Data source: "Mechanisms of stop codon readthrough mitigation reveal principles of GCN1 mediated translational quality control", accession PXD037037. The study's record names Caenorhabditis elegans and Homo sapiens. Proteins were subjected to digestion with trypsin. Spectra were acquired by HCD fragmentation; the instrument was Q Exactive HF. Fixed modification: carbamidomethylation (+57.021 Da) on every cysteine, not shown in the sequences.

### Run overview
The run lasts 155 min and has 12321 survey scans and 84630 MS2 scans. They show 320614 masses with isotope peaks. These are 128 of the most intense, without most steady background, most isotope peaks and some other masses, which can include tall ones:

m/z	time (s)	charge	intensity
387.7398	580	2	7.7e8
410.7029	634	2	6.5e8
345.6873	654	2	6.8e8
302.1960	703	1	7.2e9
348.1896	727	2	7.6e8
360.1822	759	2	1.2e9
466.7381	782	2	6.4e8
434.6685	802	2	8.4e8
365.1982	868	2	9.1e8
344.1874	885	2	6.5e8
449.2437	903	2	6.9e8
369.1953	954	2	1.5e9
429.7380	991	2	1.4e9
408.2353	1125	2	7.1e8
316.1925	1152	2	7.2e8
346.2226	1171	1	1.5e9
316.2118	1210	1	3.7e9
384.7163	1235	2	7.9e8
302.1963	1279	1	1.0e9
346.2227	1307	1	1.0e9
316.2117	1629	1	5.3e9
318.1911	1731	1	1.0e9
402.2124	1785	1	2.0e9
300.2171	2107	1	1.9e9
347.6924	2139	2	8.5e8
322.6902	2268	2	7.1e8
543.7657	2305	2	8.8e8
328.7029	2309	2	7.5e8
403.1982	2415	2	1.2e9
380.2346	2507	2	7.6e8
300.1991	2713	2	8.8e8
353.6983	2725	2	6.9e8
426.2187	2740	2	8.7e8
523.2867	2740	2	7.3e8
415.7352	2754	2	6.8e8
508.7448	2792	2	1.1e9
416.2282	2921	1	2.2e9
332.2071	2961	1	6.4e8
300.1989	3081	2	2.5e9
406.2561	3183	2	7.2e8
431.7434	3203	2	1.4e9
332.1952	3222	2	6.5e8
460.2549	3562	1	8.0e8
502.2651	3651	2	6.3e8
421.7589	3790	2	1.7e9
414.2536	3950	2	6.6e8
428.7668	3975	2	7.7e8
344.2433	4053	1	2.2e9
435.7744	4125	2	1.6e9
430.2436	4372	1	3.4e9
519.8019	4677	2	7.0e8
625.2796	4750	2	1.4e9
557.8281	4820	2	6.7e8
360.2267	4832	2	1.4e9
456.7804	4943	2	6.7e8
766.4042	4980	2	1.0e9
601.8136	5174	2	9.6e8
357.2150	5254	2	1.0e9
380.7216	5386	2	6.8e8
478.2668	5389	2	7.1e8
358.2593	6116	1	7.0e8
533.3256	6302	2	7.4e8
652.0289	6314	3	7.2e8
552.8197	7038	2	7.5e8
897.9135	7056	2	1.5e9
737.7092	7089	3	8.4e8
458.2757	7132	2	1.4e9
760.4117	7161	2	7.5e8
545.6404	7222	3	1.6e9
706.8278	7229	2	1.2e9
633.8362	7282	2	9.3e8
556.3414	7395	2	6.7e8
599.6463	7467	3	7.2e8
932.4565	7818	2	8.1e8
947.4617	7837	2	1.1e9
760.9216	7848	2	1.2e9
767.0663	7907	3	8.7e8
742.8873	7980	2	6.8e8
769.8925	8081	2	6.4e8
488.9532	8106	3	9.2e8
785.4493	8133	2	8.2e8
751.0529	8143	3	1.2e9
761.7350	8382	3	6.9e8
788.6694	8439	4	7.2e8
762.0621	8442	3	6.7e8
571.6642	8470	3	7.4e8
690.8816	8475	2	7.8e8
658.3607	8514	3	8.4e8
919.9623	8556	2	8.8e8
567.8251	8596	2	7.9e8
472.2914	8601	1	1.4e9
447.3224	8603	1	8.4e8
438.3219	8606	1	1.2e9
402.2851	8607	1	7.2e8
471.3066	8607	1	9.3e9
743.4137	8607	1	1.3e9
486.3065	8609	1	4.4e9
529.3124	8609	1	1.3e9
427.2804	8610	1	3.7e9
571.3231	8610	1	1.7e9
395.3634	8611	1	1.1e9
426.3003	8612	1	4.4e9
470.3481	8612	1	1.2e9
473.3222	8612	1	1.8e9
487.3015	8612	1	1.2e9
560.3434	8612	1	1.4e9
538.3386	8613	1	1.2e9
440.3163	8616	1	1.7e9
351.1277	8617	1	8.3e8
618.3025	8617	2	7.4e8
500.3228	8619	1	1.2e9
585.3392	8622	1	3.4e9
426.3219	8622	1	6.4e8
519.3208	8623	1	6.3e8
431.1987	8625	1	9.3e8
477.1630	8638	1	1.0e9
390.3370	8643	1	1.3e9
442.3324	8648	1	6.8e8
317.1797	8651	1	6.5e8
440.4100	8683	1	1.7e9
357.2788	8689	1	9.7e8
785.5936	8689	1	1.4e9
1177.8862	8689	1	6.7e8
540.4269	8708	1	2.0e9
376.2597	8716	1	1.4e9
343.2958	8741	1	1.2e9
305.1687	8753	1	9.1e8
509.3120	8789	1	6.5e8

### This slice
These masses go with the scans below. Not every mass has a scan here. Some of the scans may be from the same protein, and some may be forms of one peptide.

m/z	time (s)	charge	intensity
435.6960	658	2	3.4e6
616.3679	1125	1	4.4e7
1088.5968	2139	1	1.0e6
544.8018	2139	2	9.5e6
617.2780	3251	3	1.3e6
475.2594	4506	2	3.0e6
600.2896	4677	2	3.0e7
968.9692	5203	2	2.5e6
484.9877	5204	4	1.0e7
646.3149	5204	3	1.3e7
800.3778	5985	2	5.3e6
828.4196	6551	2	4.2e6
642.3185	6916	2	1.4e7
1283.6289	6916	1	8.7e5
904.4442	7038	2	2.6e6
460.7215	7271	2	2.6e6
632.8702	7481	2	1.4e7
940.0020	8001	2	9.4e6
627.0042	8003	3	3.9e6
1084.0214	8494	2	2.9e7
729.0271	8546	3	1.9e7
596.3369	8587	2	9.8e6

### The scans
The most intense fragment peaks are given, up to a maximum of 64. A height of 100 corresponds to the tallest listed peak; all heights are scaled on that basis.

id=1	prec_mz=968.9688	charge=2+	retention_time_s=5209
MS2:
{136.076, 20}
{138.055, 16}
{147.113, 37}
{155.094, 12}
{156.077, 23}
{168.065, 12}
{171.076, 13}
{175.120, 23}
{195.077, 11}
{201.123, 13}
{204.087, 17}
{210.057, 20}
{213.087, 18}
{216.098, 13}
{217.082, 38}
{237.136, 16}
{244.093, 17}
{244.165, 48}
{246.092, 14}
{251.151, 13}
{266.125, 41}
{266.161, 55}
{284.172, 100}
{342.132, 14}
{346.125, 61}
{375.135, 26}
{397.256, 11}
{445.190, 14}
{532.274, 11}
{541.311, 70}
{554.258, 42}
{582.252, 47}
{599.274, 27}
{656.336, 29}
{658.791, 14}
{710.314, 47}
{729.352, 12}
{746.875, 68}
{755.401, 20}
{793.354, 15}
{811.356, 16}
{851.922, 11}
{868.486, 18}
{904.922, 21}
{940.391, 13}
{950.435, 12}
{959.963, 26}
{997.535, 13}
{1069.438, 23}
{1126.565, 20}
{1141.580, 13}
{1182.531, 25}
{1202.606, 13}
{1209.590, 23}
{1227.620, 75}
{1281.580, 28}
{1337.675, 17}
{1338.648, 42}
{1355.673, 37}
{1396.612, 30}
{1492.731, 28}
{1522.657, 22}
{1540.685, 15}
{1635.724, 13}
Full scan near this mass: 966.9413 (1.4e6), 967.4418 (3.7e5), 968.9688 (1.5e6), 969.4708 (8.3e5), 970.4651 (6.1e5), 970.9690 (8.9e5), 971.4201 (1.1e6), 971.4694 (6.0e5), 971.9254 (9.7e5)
Fragment matches:
  147.113 y1 +K
  284.172 y2 +H
  397.256 y3 +I
  541.311 y5 +GS
  656.336 y6 +D
  755.401 y7 +V
  868.486 y8 +L
  997.535 y9 +E
  1126.565 y10 +E
  1227.620 y11 +T
  1355.673 y12 +Q
  1492.731 y13 +H
  746.875 y13²⁺
  217.082 b2 +TD
  346.125 b3 +E
  445.190 b4 +V
  582.252 b5 +H
  710.314 b6 +Q
  811.356 b7 +T
  940.391 b8 +E
  1069.438 b9 +E
  1182.531 b10 +L
  1281.580 b11 +V
  1396.612 b12 +D
  1540.685 b14 +GS
  266.161 y2-H2O
  1209.590 y11-H2O
  1337.675 y12-H2O
  1338.648 y12-NH3
  851.922 y15-H2O²⁺
  793.354 b7-H2O
  1522.657 b14-H2O
  1635.724 b15-H2O
  554.258 a5
  959.963 p-H2O²⁺
  201.123 internal-SI
  237.136 internal-VH
  251.151 internal-IH
  266.125 internal-HQ
ID: TDEVHQTEELVDGSIHK (99%)

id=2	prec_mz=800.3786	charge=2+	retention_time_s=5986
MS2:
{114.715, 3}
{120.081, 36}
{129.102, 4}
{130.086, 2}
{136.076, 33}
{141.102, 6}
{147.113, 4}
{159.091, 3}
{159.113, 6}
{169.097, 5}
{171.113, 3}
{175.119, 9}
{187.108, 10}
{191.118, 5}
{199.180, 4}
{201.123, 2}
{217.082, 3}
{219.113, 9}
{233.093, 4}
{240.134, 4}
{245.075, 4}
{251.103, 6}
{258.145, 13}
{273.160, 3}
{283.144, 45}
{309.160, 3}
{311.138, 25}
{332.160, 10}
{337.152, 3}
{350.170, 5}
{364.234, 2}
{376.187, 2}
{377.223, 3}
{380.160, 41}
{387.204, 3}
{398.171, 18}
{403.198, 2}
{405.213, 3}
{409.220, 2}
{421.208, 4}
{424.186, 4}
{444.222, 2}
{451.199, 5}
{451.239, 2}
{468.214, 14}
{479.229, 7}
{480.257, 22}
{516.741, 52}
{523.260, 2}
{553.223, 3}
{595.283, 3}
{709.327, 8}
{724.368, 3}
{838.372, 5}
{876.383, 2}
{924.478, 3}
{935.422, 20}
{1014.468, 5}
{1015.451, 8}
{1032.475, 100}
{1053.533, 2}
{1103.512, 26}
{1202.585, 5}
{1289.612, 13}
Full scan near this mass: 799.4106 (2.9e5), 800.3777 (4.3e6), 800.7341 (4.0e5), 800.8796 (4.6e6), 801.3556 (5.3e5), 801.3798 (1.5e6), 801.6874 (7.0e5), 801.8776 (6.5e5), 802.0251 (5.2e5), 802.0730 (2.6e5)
Fragment matches:
  175.119 y1 +R
  409.220 y3 +SF
  480.257 y4 +A
  595.283 y5 +D
  709.327 y6 +N
  838.372 y7 +E
  935.422 y8 +P
  468.214 y8²⁺
  1032.475 y9 +P
  516.741 y9²⁺
  1103.512 y10 +A
  1202.585 y11 +V
  1289.612 y12 +S
  311.138 b2 +FY
  398.171 b3 +S
  1014.468 y9-H2O
  1015.451 y9-NH3
  380.160 b3-H2O
  479.229 b4-H2O
  283.144 a2
  141.102 internal-AP-CO
  159.113 internal-SV-CO
  169.097 internal-AP
  171.113 internal-VA
  187.108 internal-SV
  233.093 internal-YS-H2O
  240.134 internal-SVA-H2O
  251.103 internal-YS
  258.145 internal-SVA
  332.160 internal-YSV-H2O
  350.170 internal-YSV
  421.208 internal-YSVA
  553.223 internal-PPEND
  120.081 F immonium
  136.076 Y immonium
ID: FYSVAPPENDASFR (99%)

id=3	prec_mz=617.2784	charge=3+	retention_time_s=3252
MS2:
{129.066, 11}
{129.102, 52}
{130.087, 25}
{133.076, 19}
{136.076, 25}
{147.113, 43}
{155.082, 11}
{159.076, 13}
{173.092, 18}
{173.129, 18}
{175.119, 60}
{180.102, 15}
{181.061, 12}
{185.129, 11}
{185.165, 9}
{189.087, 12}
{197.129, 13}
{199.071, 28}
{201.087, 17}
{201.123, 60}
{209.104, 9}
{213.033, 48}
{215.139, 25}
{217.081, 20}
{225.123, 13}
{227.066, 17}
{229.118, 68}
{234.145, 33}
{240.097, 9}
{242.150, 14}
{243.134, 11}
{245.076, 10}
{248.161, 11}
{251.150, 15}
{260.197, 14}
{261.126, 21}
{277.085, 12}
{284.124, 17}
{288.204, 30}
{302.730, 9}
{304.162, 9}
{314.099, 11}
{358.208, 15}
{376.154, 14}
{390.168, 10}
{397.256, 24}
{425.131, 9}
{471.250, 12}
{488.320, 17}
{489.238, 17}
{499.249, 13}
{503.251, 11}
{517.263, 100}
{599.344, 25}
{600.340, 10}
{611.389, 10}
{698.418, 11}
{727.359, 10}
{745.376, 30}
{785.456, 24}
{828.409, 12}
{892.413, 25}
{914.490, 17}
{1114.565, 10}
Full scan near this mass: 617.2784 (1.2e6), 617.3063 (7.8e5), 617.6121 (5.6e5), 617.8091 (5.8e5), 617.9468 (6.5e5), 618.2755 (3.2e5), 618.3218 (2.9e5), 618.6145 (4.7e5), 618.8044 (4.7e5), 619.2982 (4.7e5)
Fragment matches:
  147.113 y1 +K
  260.197 y2 +L
  397.256 y3 +H
  611.389 y5 +TL
  698.418 y6 +S
  785.456 y7 +S
  914.490 y8 +E
  1114.565 y10 +AE
  245.076 b2 +ED
  129.102 y1-H2O
  130.087 y1-NH3
  227.066 b2-H2O
  314.099 b3-H2O
  217.081 a2
ID: EDSEQM[Oxidation]AEESSTLHLK (99%)

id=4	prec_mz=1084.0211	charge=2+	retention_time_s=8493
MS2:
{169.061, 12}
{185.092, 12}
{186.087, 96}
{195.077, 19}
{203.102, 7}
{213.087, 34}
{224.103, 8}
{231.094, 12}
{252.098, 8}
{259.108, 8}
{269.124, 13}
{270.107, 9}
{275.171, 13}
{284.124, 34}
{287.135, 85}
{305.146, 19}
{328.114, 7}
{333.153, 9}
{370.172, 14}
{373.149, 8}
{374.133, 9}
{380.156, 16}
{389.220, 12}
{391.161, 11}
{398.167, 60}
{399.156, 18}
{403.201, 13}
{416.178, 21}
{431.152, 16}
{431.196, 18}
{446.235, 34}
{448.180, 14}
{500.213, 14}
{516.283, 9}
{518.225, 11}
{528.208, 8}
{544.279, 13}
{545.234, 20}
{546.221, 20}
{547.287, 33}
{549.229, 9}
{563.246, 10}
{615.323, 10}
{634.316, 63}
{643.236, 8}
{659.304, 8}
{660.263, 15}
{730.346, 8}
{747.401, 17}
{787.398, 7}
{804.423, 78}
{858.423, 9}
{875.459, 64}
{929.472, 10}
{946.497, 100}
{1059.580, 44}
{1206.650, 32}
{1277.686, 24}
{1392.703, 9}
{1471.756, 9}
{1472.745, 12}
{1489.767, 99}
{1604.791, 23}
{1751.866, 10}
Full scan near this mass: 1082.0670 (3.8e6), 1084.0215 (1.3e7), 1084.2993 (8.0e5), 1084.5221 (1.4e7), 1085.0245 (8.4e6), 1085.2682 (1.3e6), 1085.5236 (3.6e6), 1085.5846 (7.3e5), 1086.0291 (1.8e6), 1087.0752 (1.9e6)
Fragment matches: -
ID: none found

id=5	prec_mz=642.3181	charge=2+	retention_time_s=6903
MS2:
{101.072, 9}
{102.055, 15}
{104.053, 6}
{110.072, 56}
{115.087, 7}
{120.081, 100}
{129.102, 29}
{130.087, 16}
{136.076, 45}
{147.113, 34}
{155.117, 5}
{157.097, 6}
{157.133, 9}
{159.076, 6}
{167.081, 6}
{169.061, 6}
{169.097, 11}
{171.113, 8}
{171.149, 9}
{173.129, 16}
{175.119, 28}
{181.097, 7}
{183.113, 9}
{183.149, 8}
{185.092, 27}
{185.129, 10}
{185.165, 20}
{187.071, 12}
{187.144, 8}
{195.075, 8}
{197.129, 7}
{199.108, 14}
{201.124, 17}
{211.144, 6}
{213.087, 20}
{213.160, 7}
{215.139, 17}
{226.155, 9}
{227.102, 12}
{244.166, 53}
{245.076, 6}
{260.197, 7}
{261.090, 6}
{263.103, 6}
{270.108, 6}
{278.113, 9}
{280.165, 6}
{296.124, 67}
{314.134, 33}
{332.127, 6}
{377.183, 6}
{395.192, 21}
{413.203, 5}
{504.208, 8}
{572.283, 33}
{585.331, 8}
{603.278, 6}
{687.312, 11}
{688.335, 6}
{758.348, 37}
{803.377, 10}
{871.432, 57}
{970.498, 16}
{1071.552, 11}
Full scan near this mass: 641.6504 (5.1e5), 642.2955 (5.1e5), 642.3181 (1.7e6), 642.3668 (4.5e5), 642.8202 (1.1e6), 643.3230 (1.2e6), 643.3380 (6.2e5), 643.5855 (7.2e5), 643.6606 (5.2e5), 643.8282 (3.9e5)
Fragment matches:
  175.119 y1 +R
  572.283 y4 +FSY
  687.312 y5 +D
  758.348 y6 +A
  871.432 y7 +I
  970.498 y8 +V
  1071.552 y9 +T
  213.087 b2 +DP
  314.134 b3 +T
  413.203 b4 +V
  195.075 b2-H2O
  296.124 b3-H2O
  395.192 b4-H2O
  185.092 a2
  157.133 internal-IA-CO
  159.076 internal-AD-CO
  171.113 internal-PT-CO
  173.129 internal-TV-CO
  181.097 internal-PT-H2O
  183.113 internal-TV-H2O
  185.129 internal-IA
  185.165 internal-VI-CO
  187.071 internal-AD
  199.108 internal-PT
  201.124 internal-TV
  213.160 internal-VI
  263.103 internal-DF
  120.081 F immonium
  136.076 Y immonium
ID: DPTVIADFSYR (99%)

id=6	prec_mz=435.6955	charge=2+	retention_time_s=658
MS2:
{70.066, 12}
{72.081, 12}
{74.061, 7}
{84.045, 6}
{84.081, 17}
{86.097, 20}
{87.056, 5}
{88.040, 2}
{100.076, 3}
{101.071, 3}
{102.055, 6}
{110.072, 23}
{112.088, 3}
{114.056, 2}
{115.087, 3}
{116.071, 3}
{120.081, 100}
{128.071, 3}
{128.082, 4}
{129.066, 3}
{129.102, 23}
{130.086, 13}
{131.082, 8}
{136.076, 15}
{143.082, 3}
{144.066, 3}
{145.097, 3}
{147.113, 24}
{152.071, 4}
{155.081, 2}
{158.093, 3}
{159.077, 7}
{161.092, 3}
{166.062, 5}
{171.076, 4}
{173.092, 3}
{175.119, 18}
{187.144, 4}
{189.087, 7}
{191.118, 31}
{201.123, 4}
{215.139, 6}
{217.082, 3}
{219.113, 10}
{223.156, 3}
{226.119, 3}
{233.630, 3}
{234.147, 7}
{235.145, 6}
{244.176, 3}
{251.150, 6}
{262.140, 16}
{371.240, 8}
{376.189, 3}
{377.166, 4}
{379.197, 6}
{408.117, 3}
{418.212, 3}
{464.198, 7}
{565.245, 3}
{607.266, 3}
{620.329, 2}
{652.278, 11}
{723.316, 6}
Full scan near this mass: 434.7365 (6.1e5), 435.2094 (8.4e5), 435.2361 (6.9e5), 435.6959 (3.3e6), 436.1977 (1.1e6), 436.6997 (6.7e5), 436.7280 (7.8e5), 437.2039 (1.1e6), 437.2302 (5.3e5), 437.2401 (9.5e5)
Fragment matches:
  147.113 y1 +K
  262.140 y2 +D
  377.166 y3 +D
  464.198 y4 +S
  565.245 y5 +T
  652.278 y6 +S
  723.316 y7 +A
  219.113 b2 +FA
  129.102 y1-H2O
  130.086 y1-NH3
  191.118 a2
  131.082 internal-AS-CO
  159.077 internal-AS
  161.092 internal-ST-CO
  171.076 internal-ST-H2O
  189.087 internal-ST
  74.061 T immonium
  84.081 K-NH3 immonium
  88.040 D immonium
  120.081 F immonium
ID: FASTSDDK (99%)

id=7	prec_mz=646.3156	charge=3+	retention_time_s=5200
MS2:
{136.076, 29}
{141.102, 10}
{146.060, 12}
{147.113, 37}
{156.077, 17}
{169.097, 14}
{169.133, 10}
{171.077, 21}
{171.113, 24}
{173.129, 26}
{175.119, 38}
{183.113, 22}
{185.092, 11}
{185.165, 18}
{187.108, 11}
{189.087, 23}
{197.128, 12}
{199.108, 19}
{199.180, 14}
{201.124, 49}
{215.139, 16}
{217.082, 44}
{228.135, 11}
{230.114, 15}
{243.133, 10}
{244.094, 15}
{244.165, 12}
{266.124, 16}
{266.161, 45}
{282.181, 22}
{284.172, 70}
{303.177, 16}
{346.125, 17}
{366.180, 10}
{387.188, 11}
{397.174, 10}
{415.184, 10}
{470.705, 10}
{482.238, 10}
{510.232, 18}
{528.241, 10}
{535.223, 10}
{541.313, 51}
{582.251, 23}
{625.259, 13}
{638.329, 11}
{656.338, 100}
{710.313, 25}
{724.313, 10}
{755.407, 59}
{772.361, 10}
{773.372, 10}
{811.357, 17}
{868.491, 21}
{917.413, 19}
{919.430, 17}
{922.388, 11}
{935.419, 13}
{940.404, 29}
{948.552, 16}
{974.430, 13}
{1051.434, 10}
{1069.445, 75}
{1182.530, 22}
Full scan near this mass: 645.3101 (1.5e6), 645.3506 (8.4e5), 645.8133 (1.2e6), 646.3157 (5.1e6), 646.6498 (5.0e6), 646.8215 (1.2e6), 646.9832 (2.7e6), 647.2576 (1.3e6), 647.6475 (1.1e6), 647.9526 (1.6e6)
Same neutral mass as scan 1, at another charge and at about the same time. Shared peaks include that scan's b9, b10, y1, y2, y5, y6, y7 and y8.
Fragment matches:
  147.113 y1 +K
  284.172 y2 +H
  541.313 y5 +GSI
  656.338 y6 +D
  755.407 y7 +V
  868.491 y8 +L
  217.082 b2 +TD
  346.125 b3 +E
  582.251 b5 +VH
  710.313 b6 +Q
  811.357 b7 +T
  940.404 b8 +E
  470.705 b8²⁺
  1069.445 b9 +E
  535.223 b9²⁺
  1182.530 b10 +L
  266.161 y2-H2O
  638.329 y6-H2O
  397.174 b7-H2O²⁺
  922.388 b8-H2O
  1051.434 b9-H2O
  189.087 a2
  173.129 internal-SI-CO
  183.113 internal-SI-H2O
  201.124 internal-SI
  215.139 internal-EL-CO
  230.114 internal-QT
  243.133 internal-EL
  266.124 internal-HQ
  366.180 internal-EVH
ID: TDEVHQTEELVDGSIHK (99%)

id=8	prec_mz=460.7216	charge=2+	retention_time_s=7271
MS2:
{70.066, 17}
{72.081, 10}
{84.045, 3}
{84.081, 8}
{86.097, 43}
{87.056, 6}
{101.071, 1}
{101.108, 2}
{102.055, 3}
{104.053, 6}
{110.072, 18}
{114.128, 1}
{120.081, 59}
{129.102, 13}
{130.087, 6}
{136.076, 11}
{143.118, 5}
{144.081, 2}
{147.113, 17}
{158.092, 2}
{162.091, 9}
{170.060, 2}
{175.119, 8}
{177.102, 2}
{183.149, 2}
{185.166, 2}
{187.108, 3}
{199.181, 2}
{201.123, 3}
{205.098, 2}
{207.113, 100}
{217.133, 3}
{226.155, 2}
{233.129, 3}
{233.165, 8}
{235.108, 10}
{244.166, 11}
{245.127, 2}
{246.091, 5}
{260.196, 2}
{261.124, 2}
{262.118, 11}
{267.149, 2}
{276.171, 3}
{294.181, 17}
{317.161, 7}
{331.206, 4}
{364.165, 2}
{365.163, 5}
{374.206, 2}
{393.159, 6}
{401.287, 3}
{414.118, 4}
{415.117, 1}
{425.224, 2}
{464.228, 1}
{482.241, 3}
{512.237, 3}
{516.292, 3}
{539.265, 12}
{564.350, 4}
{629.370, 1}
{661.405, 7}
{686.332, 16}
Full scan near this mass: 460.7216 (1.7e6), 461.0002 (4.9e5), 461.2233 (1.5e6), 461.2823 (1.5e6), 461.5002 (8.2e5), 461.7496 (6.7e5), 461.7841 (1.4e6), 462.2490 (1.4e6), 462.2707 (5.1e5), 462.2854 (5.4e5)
Fragment matches:
  147.113 y1 +K
  294.181 y2 +F
  425.224 y3 +M
  482.241 y4 +G
  539.265 y5 +G
  686.332 y6 +F
  235.108 b2 +SF
  129.102 y1-H2O
  130.087 y1-NH3
  276.171 y2-H2O
  364.165 b3-H2O
  207.113 a2
  177.102 internal-FG-CO
  205.098 internal-FG
  246.091 internal-GGM
  262.118 internal-FGG
  393.159 internal-FGGM
  84.081 K-NH3 immonium
  101.108 K immonium
  104.053 M immonium
  120.081 F immonium
ID: SFFGGMFK (99%)

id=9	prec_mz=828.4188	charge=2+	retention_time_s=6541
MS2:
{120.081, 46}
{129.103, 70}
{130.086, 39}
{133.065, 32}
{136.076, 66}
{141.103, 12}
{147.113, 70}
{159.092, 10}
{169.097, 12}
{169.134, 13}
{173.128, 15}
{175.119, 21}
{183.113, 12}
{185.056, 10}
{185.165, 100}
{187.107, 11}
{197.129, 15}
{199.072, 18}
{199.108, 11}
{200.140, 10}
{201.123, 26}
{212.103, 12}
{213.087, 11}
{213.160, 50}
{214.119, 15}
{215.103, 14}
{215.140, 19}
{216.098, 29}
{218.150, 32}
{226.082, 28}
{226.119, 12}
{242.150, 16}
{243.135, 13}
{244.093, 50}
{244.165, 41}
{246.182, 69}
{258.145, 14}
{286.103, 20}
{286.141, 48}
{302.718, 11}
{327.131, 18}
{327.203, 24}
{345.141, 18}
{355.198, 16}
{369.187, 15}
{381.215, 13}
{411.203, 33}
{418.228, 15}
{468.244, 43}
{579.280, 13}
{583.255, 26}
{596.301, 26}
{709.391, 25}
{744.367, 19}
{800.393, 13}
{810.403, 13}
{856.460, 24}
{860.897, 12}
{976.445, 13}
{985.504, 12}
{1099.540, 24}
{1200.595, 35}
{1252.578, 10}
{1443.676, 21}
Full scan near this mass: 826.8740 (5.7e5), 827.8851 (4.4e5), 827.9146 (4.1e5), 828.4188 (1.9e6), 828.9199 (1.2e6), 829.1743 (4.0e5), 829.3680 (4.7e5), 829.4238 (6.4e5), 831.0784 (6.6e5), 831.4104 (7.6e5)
Fragment matches:
  147.113 y1 +K
  218.150 y2 +A
  381.215 y3 +Y
  468.244 y4 +S
  596.301 y5 +Q
  709.391 y6 +L
  856.460 y7 +F
  985.504 y8 +E
  1099.540 y9 +N
  1200.595 y10 +T
  1443.676 y12 +NE
  213.160 b2 +LV
  327.203 b3 +N
  800.393 b7
  129.103 y1-H2O
  130.086 y1-NH3
  200.140 y2-H2O
  201.123 y2-NH3
  579.280 y5-NH3
  185.165 a2
  214.119 internal-VN
  216.098 internal-TN
  226.082 internal-NE-H2O
  242.150 internal-LQ
  244.093 internal-NE
  327.131 internal-NET-H2O
  345.141 internal-NET
  120.081 F immonium
  136.076 Y immonium
ID: LVNETNEFLQSYAK (99%)

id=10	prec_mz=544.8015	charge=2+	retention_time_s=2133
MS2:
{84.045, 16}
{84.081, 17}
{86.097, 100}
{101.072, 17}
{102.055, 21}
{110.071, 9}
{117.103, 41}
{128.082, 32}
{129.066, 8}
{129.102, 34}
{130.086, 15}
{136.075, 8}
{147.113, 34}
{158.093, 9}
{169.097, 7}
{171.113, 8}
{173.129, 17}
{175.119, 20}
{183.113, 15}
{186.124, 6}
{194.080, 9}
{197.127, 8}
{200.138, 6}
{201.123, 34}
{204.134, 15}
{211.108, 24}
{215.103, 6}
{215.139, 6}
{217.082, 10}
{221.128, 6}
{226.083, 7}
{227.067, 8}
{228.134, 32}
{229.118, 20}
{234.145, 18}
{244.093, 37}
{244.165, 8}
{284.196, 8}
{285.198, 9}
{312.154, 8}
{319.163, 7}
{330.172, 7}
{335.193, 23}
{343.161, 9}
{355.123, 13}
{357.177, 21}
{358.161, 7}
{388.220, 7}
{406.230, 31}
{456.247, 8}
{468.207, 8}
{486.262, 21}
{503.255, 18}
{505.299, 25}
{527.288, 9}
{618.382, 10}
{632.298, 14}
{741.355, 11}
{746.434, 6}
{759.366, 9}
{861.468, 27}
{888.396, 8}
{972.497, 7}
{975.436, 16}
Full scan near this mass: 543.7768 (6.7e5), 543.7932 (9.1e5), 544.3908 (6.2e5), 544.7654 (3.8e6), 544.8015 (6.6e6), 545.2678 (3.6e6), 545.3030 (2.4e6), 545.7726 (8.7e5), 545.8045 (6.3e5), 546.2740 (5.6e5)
Fragment matches:
  147.113 y1 +K
  234.145 y2 +S
  335.193 y3 +T
  406.230 y4 +A
  505.299 y5 +V
  618.382 y6 +I
  746.434 y7 +Q
  861.468 y8 +D
  228.134 b2 +VQ
  343.161 b3 +D
  129.102 y1-H2O
  130.086 y1-NH3
  388.220 y4-H2O
  972.497 y9-NH3
  486.262 y9-H2O²⁺
  211.108 b2-NH3
  200.138 a2
  284.196 internal-IVA
  357.177 internal-DQI
  456.247 internal-DQIV
  84.045 Q-NH3 immonium
  84.081 K-NH3 immonium
  86.097 L/I immonium
  101.072 Q immonium
ID: VQDQIVATSK (99%)

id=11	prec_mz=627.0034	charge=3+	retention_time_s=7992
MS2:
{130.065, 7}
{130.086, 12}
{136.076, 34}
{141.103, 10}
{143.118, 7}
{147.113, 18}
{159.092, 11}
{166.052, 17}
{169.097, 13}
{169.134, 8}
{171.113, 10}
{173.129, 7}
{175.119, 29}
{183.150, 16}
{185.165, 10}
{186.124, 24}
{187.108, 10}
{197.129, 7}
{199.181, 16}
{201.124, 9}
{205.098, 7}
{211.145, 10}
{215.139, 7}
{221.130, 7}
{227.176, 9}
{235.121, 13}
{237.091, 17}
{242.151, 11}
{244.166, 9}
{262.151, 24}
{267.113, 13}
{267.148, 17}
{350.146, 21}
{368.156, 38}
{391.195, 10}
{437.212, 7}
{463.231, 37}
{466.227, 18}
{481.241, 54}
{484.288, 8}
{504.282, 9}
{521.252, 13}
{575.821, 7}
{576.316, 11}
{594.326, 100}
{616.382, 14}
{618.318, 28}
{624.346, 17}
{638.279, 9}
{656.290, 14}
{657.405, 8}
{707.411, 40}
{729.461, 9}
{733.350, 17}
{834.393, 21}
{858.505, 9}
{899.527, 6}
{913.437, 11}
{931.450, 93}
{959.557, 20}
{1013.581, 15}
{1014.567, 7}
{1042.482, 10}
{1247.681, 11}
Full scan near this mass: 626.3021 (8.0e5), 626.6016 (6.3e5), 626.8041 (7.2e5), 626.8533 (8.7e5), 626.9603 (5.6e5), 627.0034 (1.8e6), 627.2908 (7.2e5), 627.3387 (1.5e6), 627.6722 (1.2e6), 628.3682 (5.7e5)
Fragment matches:
  175.119 y1 +R
  262.151 y2 +S
  391.195 y3 +E
  504.282 y4 +I
  618.318 y5 +N
  733.350 y6 +D
  834.393 y7 +T
  931.450 y8 +P
  466.227 y8²⁺
  267.113 b2 +[Acetyl]-SH
  368.156 b3 +T
  481.241 b4 +I
  594.326 b5 +L
  707.411 b6 +L
  913.437 y8-H2O
  1042.482 y9-NH3
  521.252 y9-H2O²⁺
  350.146 b3-H2O
  463.231 b4-H2O
  576.316 b5-H2O
  197.129 internal-TI-H2O
  199.181 internal-IL-CO
  215.139 internal-TI
  227.176 internal-IL
  242.151 internal-LQ
ID: [Acetyl]-SHTILLLQPTDNIESR (99%)

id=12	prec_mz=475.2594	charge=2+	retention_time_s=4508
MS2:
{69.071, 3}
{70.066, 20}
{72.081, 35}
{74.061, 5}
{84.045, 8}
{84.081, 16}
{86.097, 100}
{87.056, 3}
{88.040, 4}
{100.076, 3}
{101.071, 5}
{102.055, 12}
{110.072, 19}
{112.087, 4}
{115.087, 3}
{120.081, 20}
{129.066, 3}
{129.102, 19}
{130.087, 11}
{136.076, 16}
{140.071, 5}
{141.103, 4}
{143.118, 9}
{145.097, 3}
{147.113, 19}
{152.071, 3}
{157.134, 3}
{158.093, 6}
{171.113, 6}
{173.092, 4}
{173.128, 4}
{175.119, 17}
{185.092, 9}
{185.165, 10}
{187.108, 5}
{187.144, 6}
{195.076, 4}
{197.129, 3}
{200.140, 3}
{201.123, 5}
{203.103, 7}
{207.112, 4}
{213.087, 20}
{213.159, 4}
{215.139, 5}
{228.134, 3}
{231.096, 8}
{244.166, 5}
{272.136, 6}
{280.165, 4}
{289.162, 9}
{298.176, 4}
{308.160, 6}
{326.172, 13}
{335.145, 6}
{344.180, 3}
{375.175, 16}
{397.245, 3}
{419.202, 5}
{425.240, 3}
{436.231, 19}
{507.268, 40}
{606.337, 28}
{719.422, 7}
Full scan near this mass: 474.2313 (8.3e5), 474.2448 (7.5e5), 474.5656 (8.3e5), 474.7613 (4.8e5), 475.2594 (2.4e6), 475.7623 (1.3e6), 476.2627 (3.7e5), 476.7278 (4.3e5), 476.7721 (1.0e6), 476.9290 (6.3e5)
Fragment matches:
  175.119 y1 +R
  289.162 y3 +GG
  436.231 y4 +F
  507.268 y5 +A
  606.337 y6 +V
  719.422 y7 +I
  231.096 b2 +ET
  344.180 b3 +I
  158.093 y1-NH3
  272.136 y3-NH3
  419.202 y4-NH3
  213.087 b2-H2O
  326.172 b3-H2O
  425.240 b4-H2O
  102.055 a1
  203.103 a2
  143.118 internal-VA-CO
  171.113 internal-VA
  185.165 internal-IV-CO
  187.144 internal-TI-CO
  197.129 internal-TI-H2O
  213.159 internal-IV
  215.139 internal-TI
  72.081 V immonium
  74.061 T immonium
  84.045 E-H2O immonium
  86.097 L/I immonium
  112.087 R-NH3 immonium
  120.081 F immonium
ID: ETIVAFGGR (99%)

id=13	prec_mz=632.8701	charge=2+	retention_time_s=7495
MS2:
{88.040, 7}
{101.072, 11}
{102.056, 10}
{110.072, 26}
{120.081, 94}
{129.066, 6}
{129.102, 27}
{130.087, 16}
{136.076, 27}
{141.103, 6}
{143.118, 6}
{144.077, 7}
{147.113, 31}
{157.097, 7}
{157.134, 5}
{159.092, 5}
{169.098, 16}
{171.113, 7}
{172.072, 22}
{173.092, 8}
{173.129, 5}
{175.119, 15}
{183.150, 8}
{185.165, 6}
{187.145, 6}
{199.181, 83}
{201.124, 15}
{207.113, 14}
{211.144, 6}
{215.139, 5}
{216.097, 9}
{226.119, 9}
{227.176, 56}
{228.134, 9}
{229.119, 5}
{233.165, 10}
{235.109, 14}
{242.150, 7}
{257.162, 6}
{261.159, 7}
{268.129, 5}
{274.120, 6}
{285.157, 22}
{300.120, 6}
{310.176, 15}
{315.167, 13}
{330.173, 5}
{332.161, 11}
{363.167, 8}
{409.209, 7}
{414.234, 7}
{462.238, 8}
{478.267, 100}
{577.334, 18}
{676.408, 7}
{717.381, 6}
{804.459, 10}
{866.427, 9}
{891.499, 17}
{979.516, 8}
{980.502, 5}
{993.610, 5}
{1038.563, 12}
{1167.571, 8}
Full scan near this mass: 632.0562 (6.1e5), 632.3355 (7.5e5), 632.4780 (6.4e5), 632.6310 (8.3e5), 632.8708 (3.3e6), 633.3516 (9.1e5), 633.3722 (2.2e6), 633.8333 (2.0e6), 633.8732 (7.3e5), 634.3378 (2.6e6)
Fragment matches:
  147.113 y1 +K
  310.176 y2 +Y
  478.267 y4 +PA
  577.334 y5 +V
  676.408 y6 +V
  804.459 y8 +GA
  891.499 y9 +S
  1038.563 y10 +F
  227.176 b2 +IL
  129.102 y1-H2O
  130.087 y1-NH3
  199.181 a2
  101.072 internal-GA-CO
  129.066 internal-GA
  141.103 internal-PA-CO
  143.118 internal-AV-CO
  169.098 internal-PA
  171.113 internal-AV
  207.113 internal-FS-CO
  216.097 internal-SGA
  228.134 internal-GAV
  233.165 internal-LF-CO
  235.109 internal-FS
  261.159 internal-LF
  315.167 internal-SGAV
  332.161 internal-PAY
  363.167 internal-FSGA
  120.081 F immonium
  136.076 Y immonium
ID: ILFSGAVVPAYK (99%)

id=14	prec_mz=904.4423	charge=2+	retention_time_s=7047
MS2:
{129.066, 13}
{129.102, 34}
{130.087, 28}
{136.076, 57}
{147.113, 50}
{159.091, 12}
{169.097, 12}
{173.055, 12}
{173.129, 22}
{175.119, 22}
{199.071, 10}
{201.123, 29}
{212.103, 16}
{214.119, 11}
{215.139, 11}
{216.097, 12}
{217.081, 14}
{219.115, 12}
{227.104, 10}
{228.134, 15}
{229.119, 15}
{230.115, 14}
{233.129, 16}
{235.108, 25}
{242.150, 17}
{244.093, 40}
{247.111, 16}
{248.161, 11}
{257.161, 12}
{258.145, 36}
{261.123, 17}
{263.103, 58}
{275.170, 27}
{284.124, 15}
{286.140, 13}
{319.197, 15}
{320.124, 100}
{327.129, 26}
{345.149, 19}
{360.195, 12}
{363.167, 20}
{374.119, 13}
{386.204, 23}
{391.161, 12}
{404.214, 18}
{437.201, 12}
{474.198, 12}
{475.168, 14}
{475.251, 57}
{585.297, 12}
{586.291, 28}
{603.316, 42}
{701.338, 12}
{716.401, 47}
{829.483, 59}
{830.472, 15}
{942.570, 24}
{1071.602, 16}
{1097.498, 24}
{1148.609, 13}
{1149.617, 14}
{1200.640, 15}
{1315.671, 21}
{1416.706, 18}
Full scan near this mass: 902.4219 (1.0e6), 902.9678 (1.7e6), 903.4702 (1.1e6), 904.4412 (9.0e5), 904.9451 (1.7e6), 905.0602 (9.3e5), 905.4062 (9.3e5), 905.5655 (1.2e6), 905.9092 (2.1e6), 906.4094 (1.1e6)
Fragment matches:
  147.113 y1 +K
  275.170 y2 +Q
  404.214 y3 +E
  475.251 y4 +A
  603.316 y5 +Q
  716.401 y6 +L
  829.483 y7 +L
  942.570 y8 +I
  1071.602 y9 +E
  1200.640 y10 +E
  1315.671 y11 +D
  1416.706 y12 +T
  263.103 b2 +FD
  320.124 b3 +G
  391.161 b4 +A
  129.102 y1-H2O
  130.087 y1-NH3
  257.161 y2-H2O
  258.145 y2-NH3
  386.204 y3-H2O
  585.297 y5-H2O
  474.198 b5-H2O
  235.108 a2
  363.167 a4
  129.066 internal-GA
  173.055 internal-DG
  199.071 internal-TD-H2O
  212.103 internal-GAT-H2O
  217.081 internal-TD
  230.115 internal-GAT
  242.150 internal-LQ
  244.093 internal-DGA
  374.119 internal-DEE
  475.168 internal-TDEE
ID: FDGATDEEILLQAEQK isolated at M+1 (99%)

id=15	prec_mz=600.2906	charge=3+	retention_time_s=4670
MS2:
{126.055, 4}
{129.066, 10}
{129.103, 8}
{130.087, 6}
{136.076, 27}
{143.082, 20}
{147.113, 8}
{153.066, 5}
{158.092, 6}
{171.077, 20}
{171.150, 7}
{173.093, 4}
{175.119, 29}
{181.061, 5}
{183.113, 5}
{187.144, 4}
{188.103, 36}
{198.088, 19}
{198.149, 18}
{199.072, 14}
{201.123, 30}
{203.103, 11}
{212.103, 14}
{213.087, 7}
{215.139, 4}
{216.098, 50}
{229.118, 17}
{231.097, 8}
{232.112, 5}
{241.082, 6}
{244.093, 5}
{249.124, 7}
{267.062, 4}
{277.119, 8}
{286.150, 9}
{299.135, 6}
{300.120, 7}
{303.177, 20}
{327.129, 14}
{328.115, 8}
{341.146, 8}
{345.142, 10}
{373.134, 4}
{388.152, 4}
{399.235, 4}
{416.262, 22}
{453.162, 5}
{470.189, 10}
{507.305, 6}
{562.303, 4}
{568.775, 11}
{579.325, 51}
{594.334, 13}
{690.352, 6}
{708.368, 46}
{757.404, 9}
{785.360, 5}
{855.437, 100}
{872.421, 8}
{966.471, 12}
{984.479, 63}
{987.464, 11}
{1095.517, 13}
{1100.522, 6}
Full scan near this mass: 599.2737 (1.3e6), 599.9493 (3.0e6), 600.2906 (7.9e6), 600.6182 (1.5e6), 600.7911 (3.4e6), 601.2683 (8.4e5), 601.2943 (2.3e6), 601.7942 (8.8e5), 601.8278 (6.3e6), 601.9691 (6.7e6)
Fragment matches:
  147.113 y1 +K
  507.305 y4 +GFR
  594.334 y5 +S
  757.404 y6 +Y
  872.421 y7 +D
  987.464 y8 +D
  1100.522 y9 +I
  785.360 y13²⁺
  229.118 b2 +VE
  129.103 y1-H2O
  130.087 y1-NH3
  201.123 a2
  136.076 Y immonium
ID: VEPNEEIDDYSGFRK isolated at M+1 (90%)

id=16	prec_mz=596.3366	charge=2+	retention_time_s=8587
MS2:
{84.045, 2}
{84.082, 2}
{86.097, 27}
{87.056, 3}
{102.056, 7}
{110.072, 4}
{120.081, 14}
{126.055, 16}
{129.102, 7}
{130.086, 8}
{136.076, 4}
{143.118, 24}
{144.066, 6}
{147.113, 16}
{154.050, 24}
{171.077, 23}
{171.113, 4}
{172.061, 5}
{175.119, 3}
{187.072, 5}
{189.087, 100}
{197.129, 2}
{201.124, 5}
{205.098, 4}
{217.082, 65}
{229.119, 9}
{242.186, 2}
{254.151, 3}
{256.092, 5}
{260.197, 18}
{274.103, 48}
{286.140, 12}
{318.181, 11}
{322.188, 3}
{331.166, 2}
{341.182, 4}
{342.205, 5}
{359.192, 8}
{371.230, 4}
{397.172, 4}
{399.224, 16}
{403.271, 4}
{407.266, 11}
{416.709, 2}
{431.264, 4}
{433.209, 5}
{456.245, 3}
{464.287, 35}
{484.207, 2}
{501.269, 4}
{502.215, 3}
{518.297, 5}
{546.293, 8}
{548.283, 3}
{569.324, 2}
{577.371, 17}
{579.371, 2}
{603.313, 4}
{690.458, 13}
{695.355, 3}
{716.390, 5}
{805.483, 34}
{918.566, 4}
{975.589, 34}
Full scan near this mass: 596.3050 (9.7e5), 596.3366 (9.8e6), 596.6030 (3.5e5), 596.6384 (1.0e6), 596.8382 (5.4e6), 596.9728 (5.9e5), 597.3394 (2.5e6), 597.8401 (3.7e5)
Fragment matches:
  147.113 y1 +K
  260.197 y2 +L
  407.266 y3 +F
  464.287 y4 +G
  577.371 y5 +L
  690.458 y6 +L
  805.483 y7 +D
  918.566 y8 +I
  975.589 y9 +G
  217.082 b2 +SE
  274.103 b3 +G
  502.215 b5 +ID
  129.102 y1-H2O
  130.086 y1-NH3
  242.186 y2-H2O
  256.092 b3-H2O
  484.207 b5-H2O
  189.087 a2
  143.118 internal-GI-CO
  171.113 internal-GI
  187.072 internal-EG
  201.124 internal-ID-CO
  205.098 internal-GF
  229.119 internal-ID
  286.140 internal-GID
  318.181 internal-LGF
  342.205 internal-IDL
  399.224 internal-GIDL
  431.264 internal-LLGF
  84.045 E-H2O immonium
  84.082 K-NH3 immonium
  86.097 L/I immonium
  102.056 E immonium
  120.081 F immonium
ID: SEGIDLLGFLK (99%)

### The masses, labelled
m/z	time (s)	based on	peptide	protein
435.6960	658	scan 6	FASTSDDK	prp-17
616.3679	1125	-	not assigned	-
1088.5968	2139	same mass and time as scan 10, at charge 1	VQDQIVATSK	srr-4
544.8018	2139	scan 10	VQDQIVATSK	srr-4
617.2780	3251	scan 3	EDSEQM[Oxidation]AEESSTLHLK	prp-17
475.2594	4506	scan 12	ETIVAFGGR	Thioredoxin domain-containing protein (Q9N4L6)
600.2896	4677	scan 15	VEPNEEIDDYSGFRK isolated at M+1	srr-4
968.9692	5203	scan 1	TDEVHQTEELVDGSIHK	srr-4
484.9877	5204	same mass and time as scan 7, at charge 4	TDEVHQTEELVDGSIHK	srr-4
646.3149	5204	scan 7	TDEVHQTEELVDGSIHK	srr-4
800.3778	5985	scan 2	FYSVAPPENDASFR	Thioredoxin domain-containing protein (Q9N4L6)
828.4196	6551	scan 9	LVNETNEFLQSYAK	srr-4
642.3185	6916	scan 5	DPTVIADFSYR	srr-4
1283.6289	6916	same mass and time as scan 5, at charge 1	DPTVIADFSYR	srr-4
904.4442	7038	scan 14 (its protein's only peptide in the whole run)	FDGATDEEILLQAEQK isolated at M+1	Telomere_reg-2 domain-containing protein (O01756) (rests on one peptide)
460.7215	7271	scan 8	SFFGGMFK	snap-29
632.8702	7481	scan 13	ILFSGAVVPAYK	srr-4
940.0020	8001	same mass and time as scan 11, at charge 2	[Acetyl]-SHTILLLQPTDNIESR	erh-1
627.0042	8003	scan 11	[Acetyl]-SHTILLLQPTDNIESR	erh-1
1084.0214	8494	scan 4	not assigned	-
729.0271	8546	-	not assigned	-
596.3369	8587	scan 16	SEGIDLLGFLK	srr-4

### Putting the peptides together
- Scans 1, 5, 7, 9, 10, 13, 15 and 16: 7 peptides of Serpentine Receptor, class R (srr-4, O44618). These scans cover residues 3-30, 133-147, 173-184, 235-245, 252-265 and 317-326 of its 403 residues.
- Scans 2 and 12: 2 peptides of Thioredoxin domain-containing protein (CELE_ZK973.11, Q9N4L6). These scans cover residues 184-197 and 352-360 of its 447 residues.
- Scans 3 and 6: 2 peptides of Pre-mRNA-processing factor 17 (prp-17, O44729). These scans cover residues 216-231 and 420-427 of its 567 residues.